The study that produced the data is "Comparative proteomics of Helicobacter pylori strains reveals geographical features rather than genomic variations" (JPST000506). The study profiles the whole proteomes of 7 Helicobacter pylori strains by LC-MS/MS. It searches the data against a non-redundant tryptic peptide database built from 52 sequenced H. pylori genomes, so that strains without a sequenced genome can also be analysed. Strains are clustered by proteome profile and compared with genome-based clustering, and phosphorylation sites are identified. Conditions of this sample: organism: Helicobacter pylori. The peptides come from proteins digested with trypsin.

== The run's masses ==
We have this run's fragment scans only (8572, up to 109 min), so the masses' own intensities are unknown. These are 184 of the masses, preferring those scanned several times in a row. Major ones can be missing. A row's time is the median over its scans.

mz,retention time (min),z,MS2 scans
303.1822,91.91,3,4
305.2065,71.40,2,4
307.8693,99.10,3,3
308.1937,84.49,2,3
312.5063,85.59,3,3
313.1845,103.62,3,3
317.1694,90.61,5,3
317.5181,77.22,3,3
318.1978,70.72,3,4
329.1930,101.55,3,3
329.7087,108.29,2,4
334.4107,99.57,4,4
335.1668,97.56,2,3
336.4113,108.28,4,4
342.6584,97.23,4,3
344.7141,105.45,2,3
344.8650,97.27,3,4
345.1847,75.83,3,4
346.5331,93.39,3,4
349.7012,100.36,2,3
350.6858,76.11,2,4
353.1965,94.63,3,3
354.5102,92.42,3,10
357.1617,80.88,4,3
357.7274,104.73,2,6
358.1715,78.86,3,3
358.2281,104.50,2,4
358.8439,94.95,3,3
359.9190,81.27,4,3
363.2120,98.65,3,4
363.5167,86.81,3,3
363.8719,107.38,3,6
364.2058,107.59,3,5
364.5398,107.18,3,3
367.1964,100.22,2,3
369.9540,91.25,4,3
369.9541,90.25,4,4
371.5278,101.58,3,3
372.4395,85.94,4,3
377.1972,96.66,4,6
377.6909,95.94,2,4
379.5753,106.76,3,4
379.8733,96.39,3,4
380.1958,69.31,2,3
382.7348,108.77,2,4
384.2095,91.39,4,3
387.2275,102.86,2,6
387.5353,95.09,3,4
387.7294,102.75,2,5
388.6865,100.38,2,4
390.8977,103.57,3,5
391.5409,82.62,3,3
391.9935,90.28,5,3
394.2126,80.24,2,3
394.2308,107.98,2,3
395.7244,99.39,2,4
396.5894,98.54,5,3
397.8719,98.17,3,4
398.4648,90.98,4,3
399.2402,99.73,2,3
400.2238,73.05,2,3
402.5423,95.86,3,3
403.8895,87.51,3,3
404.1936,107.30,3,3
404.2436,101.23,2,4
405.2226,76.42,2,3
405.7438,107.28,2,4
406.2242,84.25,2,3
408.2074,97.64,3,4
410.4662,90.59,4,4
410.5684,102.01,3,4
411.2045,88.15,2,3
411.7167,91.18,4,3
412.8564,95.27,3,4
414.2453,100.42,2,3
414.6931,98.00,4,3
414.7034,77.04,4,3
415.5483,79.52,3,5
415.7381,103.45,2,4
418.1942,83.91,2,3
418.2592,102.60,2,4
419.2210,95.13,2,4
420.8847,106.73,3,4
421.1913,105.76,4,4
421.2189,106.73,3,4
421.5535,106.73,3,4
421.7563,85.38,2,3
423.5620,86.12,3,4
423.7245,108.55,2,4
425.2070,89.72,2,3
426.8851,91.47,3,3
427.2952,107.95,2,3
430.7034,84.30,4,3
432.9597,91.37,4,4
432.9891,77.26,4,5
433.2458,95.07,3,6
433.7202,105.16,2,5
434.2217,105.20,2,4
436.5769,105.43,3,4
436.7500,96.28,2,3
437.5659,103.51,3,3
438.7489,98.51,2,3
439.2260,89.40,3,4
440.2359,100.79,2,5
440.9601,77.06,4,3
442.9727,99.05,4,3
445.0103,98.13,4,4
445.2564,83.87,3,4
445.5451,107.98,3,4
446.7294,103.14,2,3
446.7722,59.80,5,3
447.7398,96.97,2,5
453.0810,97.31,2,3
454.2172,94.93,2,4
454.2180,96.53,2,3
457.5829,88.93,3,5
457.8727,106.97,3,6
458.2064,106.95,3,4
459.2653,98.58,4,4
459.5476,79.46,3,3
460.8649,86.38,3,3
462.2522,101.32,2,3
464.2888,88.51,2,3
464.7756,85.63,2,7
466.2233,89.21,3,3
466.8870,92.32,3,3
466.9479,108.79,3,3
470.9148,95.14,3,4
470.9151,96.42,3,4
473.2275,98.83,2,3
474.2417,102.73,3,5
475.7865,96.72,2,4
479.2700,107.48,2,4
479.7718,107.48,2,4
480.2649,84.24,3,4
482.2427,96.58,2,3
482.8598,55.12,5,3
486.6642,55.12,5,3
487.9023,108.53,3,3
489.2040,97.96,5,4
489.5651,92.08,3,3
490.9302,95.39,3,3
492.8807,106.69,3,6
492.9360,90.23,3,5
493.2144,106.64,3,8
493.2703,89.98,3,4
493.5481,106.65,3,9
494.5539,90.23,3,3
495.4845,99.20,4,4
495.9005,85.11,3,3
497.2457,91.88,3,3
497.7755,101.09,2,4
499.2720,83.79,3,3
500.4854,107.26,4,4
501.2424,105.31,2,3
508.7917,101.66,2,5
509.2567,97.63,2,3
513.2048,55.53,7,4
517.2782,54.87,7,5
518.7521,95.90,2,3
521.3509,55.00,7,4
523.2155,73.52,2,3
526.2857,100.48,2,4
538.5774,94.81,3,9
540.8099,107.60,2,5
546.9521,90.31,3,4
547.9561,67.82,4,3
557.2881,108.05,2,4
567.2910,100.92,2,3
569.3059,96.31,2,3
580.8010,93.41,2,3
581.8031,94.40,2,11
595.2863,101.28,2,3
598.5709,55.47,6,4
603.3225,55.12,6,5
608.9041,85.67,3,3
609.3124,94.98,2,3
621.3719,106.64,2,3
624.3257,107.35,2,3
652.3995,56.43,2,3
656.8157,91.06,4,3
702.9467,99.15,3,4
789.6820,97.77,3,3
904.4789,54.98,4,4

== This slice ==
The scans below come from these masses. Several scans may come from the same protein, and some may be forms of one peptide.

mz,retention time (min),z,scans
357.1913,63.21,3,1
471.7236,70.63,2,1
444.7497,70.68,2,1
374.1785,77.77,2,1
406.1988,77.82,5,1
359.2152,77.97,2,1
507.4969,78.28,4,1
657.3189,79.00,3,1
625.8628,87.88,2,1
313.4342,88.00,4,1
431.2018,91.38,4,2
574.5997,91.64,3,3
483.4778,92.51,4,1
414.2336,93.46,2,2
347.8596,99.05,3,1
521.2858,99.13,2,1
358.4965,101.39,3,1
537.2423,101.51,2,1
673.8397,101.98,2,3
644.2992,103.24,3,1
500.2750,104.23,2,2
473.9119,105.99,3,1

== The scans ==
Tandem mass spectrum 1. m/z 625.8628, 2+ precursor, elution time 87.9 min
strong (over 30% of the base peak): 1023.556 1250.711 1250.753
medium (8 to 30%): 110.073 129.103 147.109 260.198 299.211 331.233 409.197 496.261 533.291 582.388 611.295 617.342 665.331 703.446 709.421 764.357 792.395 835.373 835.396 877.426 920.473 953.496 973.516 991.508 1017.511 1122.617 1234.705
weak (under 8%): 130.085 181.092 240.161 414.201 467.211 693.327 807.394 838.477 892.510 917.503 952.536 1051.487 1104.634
Top hit: KVANEQHIALK
Estimated probability: 0.99
Peak labels:
110.073: imm. H
129.103: y(1)-H2O+
130.085: y(1)-NH3+
260.198: y(2)+
299.211: b(3)+
331.233: y(3)+
414.201: int VANE
496.261: b(9)++
617.342: precursor-NH3++
709.421: y(6)+
838.477: y(7)+
952.536: y(8)+
973.516: b(9)-H2O+
1023.556: y(9)+
1104.634: b(10)+
1122.617: y(10)+

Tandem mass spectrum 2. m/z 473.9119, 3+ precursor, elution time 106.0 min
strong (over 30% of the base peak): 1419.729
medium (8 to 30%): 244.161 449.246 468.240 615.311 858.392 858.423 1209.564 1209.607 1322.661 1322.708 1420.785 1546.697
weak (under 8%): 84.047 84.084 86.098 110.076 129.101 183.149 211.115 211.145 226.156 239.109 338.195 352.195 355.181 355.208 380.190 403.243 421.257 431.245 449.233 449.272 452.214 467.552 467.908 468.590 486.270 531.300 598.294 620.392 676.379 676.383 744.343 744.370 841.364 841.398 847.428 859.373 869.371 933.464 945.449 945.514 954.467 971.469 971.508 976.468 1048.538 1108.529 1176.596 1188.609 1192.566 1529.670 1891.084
Top hit: PLTHLNEENQPK
Estimated probability: 0.99
Peak labels:
86.098: imm. L/I
129.101: y(1)-H2O+
183.149: a(2)+
211.145: b(2)+
244.161: y(2)+
352.195: int LTH
431.245: b(4)-H2O+
449.246: b(4)+
467.908: precursor-H2O+++
468.240: precursor-NH3+++
486.270: y(4)+
598.294: y(5)-NH3+
615.311: y(5)+
676.379: b(6)+
744.343: y(6)+
841.364: y(7)-NH3+
858.392: y(7)+
954.467: y(8)-NH3+
971.469: y(8)+
1108.529: y(9)+
1192.566: y(10)-NH3+
1209.564: y(10)+
1322.661: y(11)+

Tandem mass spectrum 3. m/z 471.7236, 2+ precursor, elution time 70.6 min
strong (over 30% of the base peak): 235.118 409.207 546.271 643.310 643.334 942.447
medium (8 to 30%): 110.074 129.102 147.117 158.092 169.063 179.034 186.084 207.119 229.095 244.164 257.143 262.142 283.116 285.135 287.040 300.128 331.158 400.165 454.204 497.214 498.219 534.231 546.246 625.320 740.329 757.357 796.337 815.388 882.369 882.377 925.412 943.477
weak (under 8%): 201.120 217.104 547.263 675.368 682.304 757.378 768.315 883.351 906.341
Top hit: ANNPHFDK
Estimated probability: 0.99
Peak labels:
129.102: y(1)-H2O+
158.092: a(2)+
169.063: b(2)-NH3+
186.084: b(2)+
262.142: y(2)+
300.128: b(3)+
409.207: y(3)+
497.214: int PHFD
534.231: b(5)+
546.271: y(4)+
625.320: y(5)-H2O+
643.310: y(5)+
740.329: y(6)-NH3+
757.357: y(6)+
796.337: b(7)+

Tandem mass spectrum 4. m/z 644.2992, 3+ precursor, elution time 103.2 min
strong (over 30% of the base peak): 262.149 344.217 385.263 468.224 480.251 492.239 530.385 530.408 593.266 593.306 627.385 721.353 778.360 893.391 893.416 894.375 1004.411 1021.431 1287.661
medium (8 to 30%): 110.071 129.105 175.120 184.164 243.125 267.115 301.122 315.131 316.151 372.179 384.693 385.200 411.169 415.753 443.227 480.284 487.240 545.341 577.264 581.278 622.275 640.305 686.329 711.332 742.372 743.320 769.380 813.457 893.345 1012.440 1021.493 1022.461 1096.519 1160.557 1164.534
Top hit: unknown

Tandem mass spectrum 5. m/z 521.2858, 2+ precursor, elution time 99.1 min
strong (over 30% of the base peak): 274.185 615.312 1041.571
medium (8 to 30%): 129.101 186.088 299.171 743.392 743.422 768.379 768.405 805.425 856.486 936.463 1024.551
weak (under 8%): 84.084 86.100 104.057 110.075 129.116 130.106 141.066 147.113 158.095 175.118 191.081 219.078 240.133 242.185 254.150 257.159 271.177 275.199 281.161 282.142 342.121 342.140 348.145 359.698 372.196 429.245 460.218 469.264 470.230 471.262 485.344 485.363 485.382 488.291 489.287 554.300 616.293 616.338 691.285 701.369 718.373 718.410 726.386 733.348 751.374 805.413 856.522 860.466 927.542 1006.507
Top hit: NALKPEDVR
Estimated probability: 0.99
Peak labels:
158.095: a(2)+
175.118: y(1)+
186.088: b(2)+
242.185: int LK
254.150: b(5)-NH3++
257.159: y(2)-NH3+
271.177: a(3)+
274.185: y(2)+
281.161: b(3)-H2O+
282.142: b(3)-NH3+
299.171: b(3)+
615.312: y(5)+
726.386: y(6)-NH3+
743.392: y(6)+
751.374: b(7)-NH3+
768.379: b(7)+
856.486: y(7)+
927.542: y(8)+
1041.571: precursor+

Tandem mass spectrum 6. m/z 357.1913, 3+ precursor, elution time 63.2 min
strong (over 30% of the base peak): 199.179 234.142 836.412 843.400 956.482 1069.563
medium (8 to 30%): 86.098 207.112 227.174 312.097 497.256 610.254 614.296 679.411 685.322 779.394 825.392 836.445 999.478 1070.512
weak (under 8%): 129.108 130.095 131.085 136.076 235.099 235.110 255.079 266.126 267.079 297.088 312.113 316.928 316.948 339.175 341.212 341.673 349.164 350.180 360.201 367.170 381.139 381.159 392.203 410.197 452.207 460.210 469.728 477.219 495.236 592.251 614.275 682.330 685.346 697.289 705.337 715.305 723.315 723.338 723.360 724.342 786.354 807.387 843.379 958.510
Top hit: IIGTAHQDSK
Estimated probability: 0.90
Peak labels:
86.098: imm. L/I
199.179: a(2)+
227.174: b(2)+
234.142: y(2)+
266.126: int HQ
349.164: y(3)+
367.170: int GTAH
410.197: b(8)-NH3++
460.210: y(4)-NH3+
469.728: y(9)-H2O++
477.219: y(4)+
614.296: y(5)+
685.322: y(6)+
786.354: y(7)+
825.392: y(8)-H2O+
836.412: b(8)+
843.400: y(8)+
956.482: y(9)+
1069.563: precursor+

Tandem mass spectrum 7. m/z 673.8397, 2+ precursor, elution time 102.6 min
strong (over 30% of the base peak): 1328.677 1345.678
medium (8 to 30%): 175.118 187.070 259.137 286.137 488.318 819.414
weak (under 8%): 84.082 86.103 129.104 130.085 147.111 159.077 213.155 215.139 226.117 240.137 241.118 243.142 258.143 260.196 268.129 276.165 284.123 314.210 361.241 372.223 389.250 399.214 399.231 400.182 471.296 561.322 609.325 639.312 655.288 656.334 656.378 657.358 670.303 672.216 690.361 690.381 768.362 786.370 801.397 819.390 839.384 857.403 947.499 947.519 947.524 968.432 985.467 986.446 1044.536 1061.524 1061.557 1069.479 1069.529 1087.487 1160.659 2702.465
Top hit: EGVNKEEAETIK
Estimated probability: 0.99
Peak labels:
84.082: imm. K-NH3
130.085: y(1)-NH3+
147.111: y(1)+
159.077: a(2)+
187.070: b(2)+
258.143: a(3)+
260.196: y(2)+
268.129: b(3)-H2O+
286.137: b(3)+
361.241: y(3)+
399.231: int GVNK
400.182: b(4)+
561.322: y(5)+
609.325: y(11)++
639.312: b(6)-H2O+
690.361: y(6)+
768.362: b(7)-H2O+
786.370: b(7)+
801.397: y(7)-H2O+
819.414: y(7)+
839.384: b(8)-H2O+
857.403: b(8)+
947.499: y(8)+
968.432: b(9)-H2O+
986.446: b(9)+
1044.536: y(9)-NH3+
1061.557: y(9)+
1069.479: b(10)-H2O+
1087.487: b(10)+

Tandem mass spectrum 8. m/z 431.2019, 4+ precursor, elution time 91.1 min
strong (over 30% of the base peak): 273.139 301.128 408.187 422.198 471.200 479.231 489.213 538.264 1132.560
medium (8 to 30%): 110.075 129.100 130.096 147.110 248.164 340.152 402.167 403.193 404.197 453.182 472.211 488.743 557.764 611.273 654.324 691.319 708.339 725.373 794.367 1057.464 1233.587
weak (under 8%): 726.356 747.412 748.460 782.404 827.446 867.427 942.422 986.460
Top hit: HYTSTGVREPDAC[+57.0215]TK
Estimated probability: 0.99
Peak labels:
248.164: y(2)+
273.139: a(2)+
301.128: b(2)+
402.167: y(7)-NH3++
408.187: y(3)+
471.200: b(4)-H2O+
479.231: y(4)+
489.213: b(4)+
538.264: y(9)++
557.764: y(10)-H2O++
691.319: y(6)+
1132.560: y(10)+
1233.587: y(11)+

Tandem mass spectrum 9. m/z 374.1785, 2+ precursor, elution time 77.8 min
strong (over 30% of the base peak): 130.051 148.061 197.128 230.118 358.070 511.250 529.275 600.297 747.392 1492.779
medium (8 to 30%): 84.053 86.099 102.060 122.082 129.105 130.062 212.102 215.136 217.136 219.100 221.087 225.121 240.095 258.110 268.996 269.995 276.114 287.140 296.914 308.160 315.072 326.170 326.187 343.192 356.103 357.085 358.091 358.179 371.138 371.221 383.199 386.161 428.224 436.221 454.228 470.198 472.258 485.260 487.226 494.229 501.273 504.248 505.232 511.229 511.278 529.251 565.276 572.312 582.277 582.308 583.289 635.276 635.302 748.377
Top hit: EITQGAE
Estimated probability: 0.85
Peak labels:
86.099: imm. L/I
130.051: y(1)-H2O+
148.061: y(1)+
215.136: a(2)+
219.100: y(2)+
225.121: b(2)-H2O+
258.110: y(3)-H2O+
276.114: y(3)+
326.170: b(3)-H2O+
386.161: y(4)-H2O+
454.228: b(4)-H2O+
505.232: y(5)+
511.250: b(5)-H2O+
582.277: b(6)-H2O+
600.297: b(6)+

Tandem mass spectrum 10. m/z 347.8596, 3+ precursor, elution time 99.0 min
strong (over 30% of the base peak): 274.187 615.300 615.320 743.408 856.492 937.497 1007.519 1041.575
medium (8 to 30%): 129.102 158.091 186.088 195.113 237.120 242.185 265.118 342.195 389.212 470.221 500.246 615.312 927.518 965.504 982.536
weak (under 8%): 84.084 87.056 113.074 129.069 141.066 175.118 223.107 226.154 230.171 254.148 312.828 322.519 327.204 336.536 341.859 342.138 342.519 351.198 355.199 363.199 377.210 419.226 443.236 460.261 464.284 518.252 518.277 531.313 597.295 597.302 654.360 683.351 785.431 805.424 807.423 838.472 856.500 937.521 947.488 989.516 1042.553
The same neutral mass as scan 5, in a different charge state and at about the same time. The peaks in common include scan 5's b(2)+, y(1)+, y(2)+, y(5)+, y(6)+ and y(7)+.
Top hit: NALKPEDVR
Estimated probability: 0.99
Peak labels:
87.056: a(1)+
158.091: a(2)+
175.118: y(1)+
186.088: b(2)+
195.113: y(3)++
254.148: b(5)-NH3++
274.187: y(2)+
341.859: precursor-H2O+++
355.199: int KPE
363.199: y(6)-H2O++
389.212: y(3)+
500.246: y(4)-H2O+
518.252: y(4)+
597.302: y(5)-H2O+
615.312: y(5)+
743.408: y(6)+
838.472: y(7)-H2O+
856.492: y(7)+
927.518: y(8)+
1041.575: precursor+

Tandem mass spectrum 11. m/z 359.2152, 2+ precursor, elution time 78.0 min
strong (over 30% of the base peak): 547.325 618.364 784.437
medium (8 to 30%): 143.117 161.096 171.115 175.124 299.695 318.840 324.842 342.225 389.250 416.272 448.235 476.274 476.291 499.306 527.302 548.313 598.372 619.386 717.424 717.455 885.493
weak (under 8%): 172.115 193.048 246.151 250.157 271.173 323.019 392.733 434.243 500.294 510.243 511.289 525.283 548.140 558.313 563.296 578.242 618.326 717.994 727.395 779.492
Top hit: VAASTLR
Estimated probability: 0.98
Peak labels:
143.117: a(2)+
171.115: b(2)+
175.124: y(1)+
476.291: y(4)+
547.325: y(5)+
618.364: y(6)+

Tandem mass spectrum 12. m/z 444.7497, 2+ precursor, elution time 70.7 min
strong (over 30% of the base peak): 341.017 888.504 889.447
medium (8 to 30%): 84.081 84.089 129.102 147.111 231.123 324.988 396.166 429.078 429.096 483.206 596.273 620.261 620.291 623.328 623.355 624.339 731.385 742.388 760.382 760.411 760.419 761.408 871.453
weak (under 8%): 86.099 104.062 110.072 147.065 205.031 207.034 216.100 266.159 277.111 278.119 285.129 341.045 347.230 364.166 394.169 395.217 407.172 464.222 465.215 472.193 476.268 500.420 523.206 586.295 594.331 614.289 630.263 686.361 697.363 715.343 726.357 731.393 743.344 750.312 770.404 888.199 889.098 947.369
Top hit: KHFESLK
Estimated probability: 0.90
Peak labels:
84.081: imm. K-NH3
86.099: imm. L/I
110.072: imm. H
129.102: y(1)-H2O+
147.111: y(1)+
266.159: b(2)+
347.230: y(3)+
395.217: b(3)-H2O+
476.268: y(4)+
623.328: y(5)+
742.388: b(6)+
760.411: y(6)+

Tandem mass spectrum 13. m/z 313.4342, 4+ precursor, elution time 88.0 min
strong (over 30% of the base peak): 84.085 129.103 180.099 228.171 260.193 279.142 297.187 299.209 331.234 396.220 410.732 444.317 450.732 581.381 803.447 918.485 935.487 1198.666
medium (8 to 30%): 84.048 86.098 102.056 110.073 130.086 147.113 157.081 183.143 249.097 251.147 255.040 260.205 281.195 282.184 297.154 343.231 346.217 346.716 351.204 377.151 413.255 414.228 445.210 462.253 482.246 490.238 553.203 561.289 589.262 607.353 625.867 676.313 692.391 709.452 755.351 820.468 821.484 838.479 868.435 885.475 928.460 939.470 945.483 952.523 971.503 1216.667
The same neutral mass as scan 1, at another charge and at about the same time. Recurring here: scan 1's b(3)+, y(2)+, y(3)+, y(7)+ and y(8)+.
Top hit: KVANEQHIALK
Estimated probability: 0.99
Peak labels:
86.098: imm. L/I
102.056: imm. E
110.073: imm. H
129.103: y(1)-H2O+
130.086: y(1)-NH3+
147.113: y(1)+
228.171: b(2)+
260.193: y(2)+
281.195: b(3)-H2O+
282.184: b(3)-NH3+
299.209: b(3)+
331.234: y(3)+
396.220: b(4)-NH3+
410.732: y(7)-H2O++
413.255: b(4)+
444.317: y(4)+
581.381: y(5)+
625.867: precursor++
820.468: y(7)-H2O+
838.479: y(7)+
935.487: y(8)-NH3+
952.523: y(8)+

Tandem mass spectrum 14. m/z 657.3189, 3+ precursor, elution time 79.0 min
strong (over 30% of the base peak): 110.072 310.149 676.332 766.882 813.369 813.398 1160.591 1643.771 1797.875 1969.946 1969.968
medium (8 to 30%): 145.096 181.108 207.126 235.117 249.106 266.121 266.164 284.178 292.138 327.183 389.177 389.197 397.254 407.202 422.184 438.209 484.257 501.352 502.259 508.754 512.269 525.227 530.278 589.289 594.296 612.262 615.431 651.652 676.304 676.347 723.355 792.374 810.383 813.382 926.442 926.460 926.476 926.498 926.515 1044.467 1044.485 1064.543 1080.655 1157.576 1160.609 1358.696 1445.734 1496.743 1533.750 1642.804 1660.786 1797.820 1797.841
Top hit: TAHQSSPTPHIHSSPTER
Estimated probability: 0.99
Peak labels:
110.072: imm. H
145.096: a(2)+
292.138: b(3)-H2O+
310.149: b(3)+
407.202: y(7)++
438.209: b(4)+
484.257: y(4)-H2O+
502.259: y(4)+
589.289: y(5)+
612.262: b(6)+
651.652: precursor-NH3+++
676.332: y(6)+
723.355: y(13)++
766.882: y(14)++
792.374: b(8)-H2O+
810.383: b(8)+
813.382: y(7)+
926.442: y(17)-NH3++
926.476: y(8)+
1044.485: b(10)+
1157.576: b(11)+
1160.591: y(10)+
1358.696: y(12)+
1445.734: y(13)+
1642.804: y(15)-H2O+
1643.771: y(15)-NH3+
1660.786: y(15)+
1797.875: y(16)+
1969.968: precursor+

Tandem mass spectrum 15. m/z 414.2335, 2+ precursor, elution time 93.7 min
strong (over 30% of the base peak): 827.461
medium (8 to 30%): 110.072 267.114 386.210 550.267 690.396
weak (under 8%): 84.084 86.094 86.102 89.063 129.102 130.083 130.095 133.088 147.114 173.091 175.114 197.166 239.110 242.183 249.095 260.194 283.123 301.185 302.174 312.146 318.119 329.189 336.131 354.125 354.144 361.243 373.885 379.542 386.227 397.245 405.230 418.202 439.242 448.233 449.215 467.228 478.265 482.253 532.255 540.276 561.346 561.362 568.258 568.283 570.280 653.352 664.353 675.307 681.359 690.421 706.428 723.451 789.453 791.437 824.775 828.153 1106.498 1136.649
Top hit: HESITLK
Estimated probability: 0.99
Peak labels:
86.094: imm. L/I
110.072: imm. H
129.102: y(1)-H2O+
147.114: y(1)+
239.110: a(2)+
249.095: b(2)-H2O+
260.194: y(2)+
267.114: b(2)+
302.174: int SIT
336.131: b(3)-H2O+
354.144: b(3)+
361.243: y(3)+
405.230: precursor-H2O++
449.215: b(4)-H2O+
467.228: b(4)+
540.276: a(5)+
550.267: b(5)-H2O+
561.362: y(5)+
568.283: b(5)+
681.359: b(6)+
690.396: y(6)+
827.461: precursor+

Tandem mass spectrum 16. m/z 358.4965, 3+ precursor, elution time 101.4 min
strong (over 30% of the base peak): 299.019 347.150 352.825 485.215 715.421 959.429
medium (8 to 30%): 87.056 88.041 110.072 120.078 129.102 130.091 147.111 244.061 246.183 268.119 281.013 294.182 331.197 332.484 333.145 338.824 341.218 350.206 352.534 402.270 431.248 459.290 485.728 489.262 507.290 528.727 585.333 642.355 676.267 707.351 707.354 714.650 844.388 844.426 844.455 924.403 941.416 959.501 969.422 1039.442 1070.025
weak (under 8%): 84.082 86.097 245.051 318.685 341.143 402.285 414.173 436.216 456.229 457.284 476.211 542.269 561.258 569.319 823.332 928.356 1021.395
Top hit: NDHFEHFK
Estimated probability: 0.99
Peak labels:
87.056: a(1)+
110.072: imm. H
120.078: imm. F
129.102: y(1)-H2O+
147.111: y(1)+
294.182: y(2)+
352.825: precursor-NH3+++
431.248: y(3)+
542.269: y(4)-H2O+
707.351: y(5)+
844.426: y(6)+
941.416: y(7)-H2O+
959.429: y(7)+

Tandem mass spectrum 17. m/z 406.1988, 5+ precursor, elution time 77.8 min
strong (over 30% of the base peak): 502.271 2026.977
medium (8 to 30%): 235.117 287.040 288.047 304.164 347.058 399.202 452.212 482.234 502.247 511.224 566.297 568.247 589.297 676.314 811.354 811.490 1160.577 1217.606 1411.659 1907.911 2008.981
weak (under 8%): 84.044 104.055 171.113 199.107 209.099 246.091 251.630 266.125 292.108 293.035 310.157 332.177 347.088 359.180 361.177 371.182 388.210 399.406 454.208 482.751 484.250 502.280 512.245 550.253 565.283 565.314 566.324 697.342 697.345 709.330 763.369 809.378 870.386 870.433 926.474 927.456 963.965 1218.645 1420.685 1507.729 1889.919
Compared with scan 14, the neutral mass is about 57.02 Da heavier. Recurring here: scan 14's b(3)+, y(4)+, y(5)+ and y(8)+. Shifted by that mass: that scan's y(10)+ to 1217.606.
Top hit: TAHQSSPTPH[+57.0215]IHSSPTER
Estimated probability: 0.65
Peak labels:
84.044: imm. E-H2O
251.630: y(4)++
304.164: y(2)+
310.157: b(3)+
454.208: b(9)++
484.250: y(4)-H2O+
502.271: y(4)+
589.297: y(5)+
676.314: y(6)+
709.330: b(7)+
763.369: b(14)++
926.474: y(8)+
1217.606: y(10)+
1420.685: b(13)-H2O+
1507.729: b(14)-H2O+
1907.911: y(17)-H2O+
2026.977: precursor+

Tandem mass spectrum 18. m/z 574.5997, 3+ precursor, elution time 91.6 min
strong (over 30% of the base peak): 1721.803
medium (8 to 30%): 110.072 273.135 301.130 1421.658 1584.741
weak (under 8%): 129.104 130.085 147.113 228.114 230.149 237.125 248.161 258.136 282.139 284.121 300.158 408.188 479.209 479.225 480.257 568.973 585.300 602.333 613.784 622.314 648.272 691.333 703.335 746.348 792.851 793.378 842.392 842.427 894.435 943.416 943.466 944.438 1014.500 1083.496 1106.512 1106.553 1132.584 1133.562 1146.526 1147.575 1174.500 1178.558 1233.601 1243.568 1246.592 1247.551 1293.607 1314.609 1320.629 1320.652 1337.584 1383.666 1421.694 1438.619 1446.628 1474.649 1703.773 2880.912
The same neutral mass as scan 8, in a different charge state. Shared peaks include that scan's b(2)+, y(2)+, y(3)+, y(4)+ and y(11)+.
Top hit: HYTSTGVREPDAC[+57.0215]TK
Estimated probability: 0.99
Peak labels:
110.072: imm. H
129.104: y(1)-H2O+
130.085: y(1)-NH3+
147.113: y(1)+
230.149: y(2)-H2O+
248.161: y(2)+
273.135: a(2)+
301.130: b(2)+
408.188: y(3)+
479.225: y(4)+
613.784: b(11)-NH3++
746.348: b(7)+
1233.601: y(11)+
1243.568: b(11)+
1314.609: b(12)+
1320.629: y(12)+
1421.658: y(13)+
1474.649: b(13)+
1584.741: y(14)+
1721.803: precursor+

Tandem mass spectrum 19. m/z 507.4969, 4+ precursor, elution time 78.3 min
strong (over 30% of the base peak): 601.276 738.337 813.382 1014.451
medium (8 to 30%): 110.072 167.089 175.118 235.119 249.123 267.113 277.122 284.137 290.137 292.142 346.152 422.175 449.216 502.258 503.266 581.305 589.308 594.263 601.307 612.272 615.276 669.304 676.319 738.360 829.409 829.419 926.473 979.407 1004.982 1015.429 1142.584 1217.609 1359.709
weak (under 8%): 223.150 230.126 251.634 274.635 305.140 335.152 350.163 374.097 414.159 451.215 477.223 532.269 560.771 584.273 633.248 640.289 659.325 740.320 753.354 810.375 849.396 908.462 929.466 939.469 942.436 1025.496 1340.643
Top hit: TAHQSSPTPH[+57.0215]IHSSPTER
Estimated probability: 0.35
Peak labels:
110.072: imm. H
175.118: y(1)+
251.634: y(4)++
292.142: b(3)-H2O+
451.215: b(12)+++
502.258: y(4)+
560.771: y(9)++
584.273: a(6)+
594.263: b(6)-H2O+
612.272: b(6)+
676.319: y(6)+
810.375: b(8)+
813.382: y(7)+
908.462: y(8)-H2O+
926.473: y(8)+
1217.609: y(10)+

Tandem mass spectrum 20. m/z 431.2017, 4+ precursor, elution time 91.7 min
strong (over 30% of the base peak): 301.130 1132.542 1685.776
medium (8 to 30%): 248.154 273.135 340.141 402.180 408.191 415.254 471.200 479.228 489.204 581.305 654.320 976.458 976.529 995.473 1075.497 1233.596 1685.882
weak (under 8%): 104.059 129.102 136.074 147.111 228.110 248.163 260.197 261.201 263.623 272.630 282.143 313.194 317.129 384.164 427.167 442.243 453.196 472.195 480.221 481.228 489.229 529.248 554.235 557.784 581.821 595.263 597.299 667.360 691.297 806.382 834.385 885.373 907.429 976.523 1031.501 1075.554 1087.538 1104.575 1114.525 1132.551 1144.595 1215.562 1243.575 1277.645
Same neutral mass as scan 18, at another charge and at about the same time. Recurring here: that scan's b(2)+, b(11)+, y(1)+, y(2)+, y(3)+, y(4)+ and y(11)+.
Top hit: HYTSTGVREPDAC[+57.0215]TK
Estimated probability: 0.99
Peak labels:
129.102: y(1)-H2O+
136.074: imm. Y
147.111: y(1)+
248.163: y(2)+
273.135: a(2)+
301.130: b(2)+
384.164: b(3)-H2O+
402.180: b(3)+
408.191: y(3)+
442.243: int GVRE
453.196: int YTST
471.200: b(4)-H2O+
479.228: y(4)+
480.221: y(8)-NH3++
489.204: b(4)+
529.248: y(9)-H2O++
691.297: y(6)+
976.458: y(8)+
1031.501: b(9)+
1114.525: y(10)-H2O+
1132.542: y(10)+
1215.562: y(11)-H2O+
1233.596: y(11)+
1243.575: b(11)+

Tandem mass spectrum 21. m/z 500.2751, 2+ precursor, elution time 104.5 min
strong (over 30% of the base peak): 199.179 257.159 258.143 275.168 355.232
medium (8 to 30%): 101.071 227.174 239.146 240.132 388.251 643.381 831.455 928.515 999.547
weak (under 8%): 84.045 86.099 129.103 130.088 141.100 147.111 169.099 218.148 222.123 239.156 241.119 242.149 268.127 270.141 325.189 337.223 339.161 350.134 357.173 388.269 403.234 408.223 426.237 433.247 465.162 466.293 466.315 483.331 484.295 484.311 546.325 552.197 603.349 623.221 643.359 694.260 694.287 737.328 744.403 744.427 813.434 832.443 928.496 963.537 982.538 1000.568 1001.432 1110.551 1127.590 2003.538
Top hit: APSTPLNTAK
Estimated probability: 0.99
Peak labels:
86.099: imm. L/I
129.103: y(1)-H2O+
130.088: y(1)-NH3+
141.100: a(2)+
147.111: y(1)+
169.099: b(2)+
218.148: y(2)+
339.161: b(4)-H2O+
357.173: b(4)+
433.247: y(4)+
546.325: y(5)+
643.381: y(6)+
744.427: y(7)+
813.434: y(8)-H2O+
831.455: y(8)+
928.515: y(9)+
999.547: precursor+

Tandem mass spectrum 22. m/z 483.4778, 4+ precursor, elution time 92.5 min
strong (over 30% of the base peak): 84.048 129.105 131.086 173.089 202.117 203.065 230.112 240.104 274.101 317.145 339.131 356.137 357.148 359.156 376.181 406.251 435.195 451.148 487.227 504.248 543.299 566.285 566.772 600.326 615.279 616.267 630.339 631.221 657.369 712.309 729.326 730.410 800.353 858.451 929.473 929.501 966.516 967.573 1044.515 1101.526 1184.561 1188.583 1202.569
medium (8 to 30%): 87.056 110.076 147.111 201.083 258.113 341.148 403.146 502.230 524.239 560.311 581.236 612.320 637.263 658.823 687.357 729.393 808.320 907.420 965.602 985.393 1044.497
Top hit: [+57.0215]-TAEQQNASDAEVSHMKK
Estimated probability: 0.40
Close rivals: TAE[+57.0215]QQNASDAEVSHMKK (confidence 0.30)
The site of the modification is ambiguous.
Peak labels for the leading candidate:
87.056: imm. N
147.111: y(1)+
202.117: a(2)+
230.112: b(2)+
274.101: int ASD
341.148: b(3)-H2O+
356.137: int SHM
359.156: b(3)+
403.146: int SDAE
406.251: y(3)+
543.299: y(4)+
566.285: y(10)++
612.320: y(5)-H2O+
615.279: b(5)+
630.339: y(5)+
658.823: y(12)++
729.326: b(6)+
729.393: y(6)+
800.353: b(7)+
858.451: y(7)+
929.501: y(8)+
985.393: b(9)-NH3+
1044.515: y(9)+
1184.561: y(11)-H2O+
1202.569: y(11)+

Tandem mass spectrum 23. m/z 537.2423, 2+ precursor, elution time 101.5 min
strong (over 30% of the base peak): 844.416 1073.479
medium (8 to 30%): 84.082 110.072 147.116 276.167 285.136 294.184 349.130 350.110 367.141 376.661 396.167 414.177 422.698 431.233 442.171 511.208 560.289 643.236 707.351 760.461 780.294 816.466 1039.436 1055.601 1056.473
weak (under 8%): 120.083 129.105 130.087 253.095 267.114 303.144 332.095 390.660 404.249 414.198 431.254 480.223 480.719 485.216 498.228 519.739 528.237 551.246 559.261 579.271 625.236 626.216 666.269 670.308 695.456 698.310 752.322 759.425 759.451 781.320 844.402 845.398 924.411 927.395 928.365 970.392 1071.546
The same neutral mass as scan 16, at another charge and at about the same time. Shared peaks include scan 16's y(2)+, y(5)+ and y(6)+.
Top hit: NDHFEHFK
Estimated probability: 0.99
Peak labels:
84.082: imm. K-NH3
110.072: imm. H
120.083: imm. F
130.087: y(1)-NH3+
294.184: y(2)+
349.130: b(3)-H2O+
350.110: b(3)-NH3+
367.141: b(3)+
390.660: b(6)++
396.167: int HFE-H2O
414.177: int HFE
414.198: y(6)-NH3++
431.233: y(3)+
480.223: y(7)++
528.237: precursor-H2O++
560.289: y(4)+
625.236: b(5)-H2O+
626.216: b(5)-NH3+
643.236: b(5)+
707.351: y(5)+
780.294: b(6)+
844.416: y(6)+
1073.479: precursor+

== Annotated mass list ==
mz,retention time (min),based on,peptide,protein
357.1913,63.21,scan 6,IIGTAHQDSK,ftsA
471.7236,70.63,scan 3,ANNPHFDK,DUF465 domain-containing protein (A0A024C2Q9)
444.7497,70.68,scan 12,KHFESLK,pqqE
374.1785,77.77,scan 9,EITQGAE,rpsB
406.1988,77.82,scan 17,TAHQSSPTPH[+57.0215]IHSSPTER (uncertain),"ftsA, if the peptide is right"
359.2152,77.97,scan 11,VAASTLR,rpmB
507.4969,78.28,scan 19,TAHQSSPTPH[+57.0215]IHSSPTER (only a guess),"ftsA, if the peptide is right"
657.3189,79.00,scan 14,TAHQSSPTPHIHSSPTER,ftsA
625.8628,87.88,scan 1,KVANEQHIALK,mtnN
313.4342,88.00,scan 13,KVANEQHIALK,mtnN
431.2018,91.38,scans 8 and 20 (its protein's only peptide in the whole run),HYTSTGVREPDAC[+57.0215]TK,Alginate lyase (A0A2A6YM26) (rests on one peptide)
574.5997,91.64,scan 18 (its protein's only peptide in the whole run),HYTSTGVREPDAC[+57.0215]TK,Alginate lyase (A0A2A6YM26) (rests on one peptide)
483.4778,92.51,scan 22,[+57.0215]-TAEQQNASDAEVSHMKK (only a guess),"DUF465 domain-containing protein (A0A024C2Q9), if the peptide is right"
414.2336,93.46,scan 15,HESITLK,a variant or close relative of pqqE
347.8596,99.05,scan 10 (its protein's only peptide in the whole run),NALKPEDVR,fabH (rests on one peptide)
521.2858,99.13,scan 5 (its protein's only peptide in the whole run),NALKPEDVR,fabH (rests on one peptide)
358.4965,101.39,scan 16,NDHFEHFK,a variant or close relative of queH
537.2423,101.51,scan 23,NDHFEHFK,a variant or close relative of queH
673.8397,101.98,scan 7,EGVNKEEAETIK,rplL
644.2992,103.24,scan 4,not assigned,-
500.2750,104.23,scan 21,APSTPLNTAK,a variant or close relative of ftsA
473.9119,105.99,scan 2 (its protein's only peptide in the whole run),PLTHLNEENQPK,moaC (rests on one peptide)

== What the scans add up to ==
- Scans 6, 14 and 21: 3 peptides of Cell division protein FtsA (ftsA, A0AAE7TR08) or of its close relatives. Scans 17 and 19 may belong here too.
- Scans 12 and 15: 2 peptides of Zinc protease PqqE (pqqE, O25656) or of its close relatives.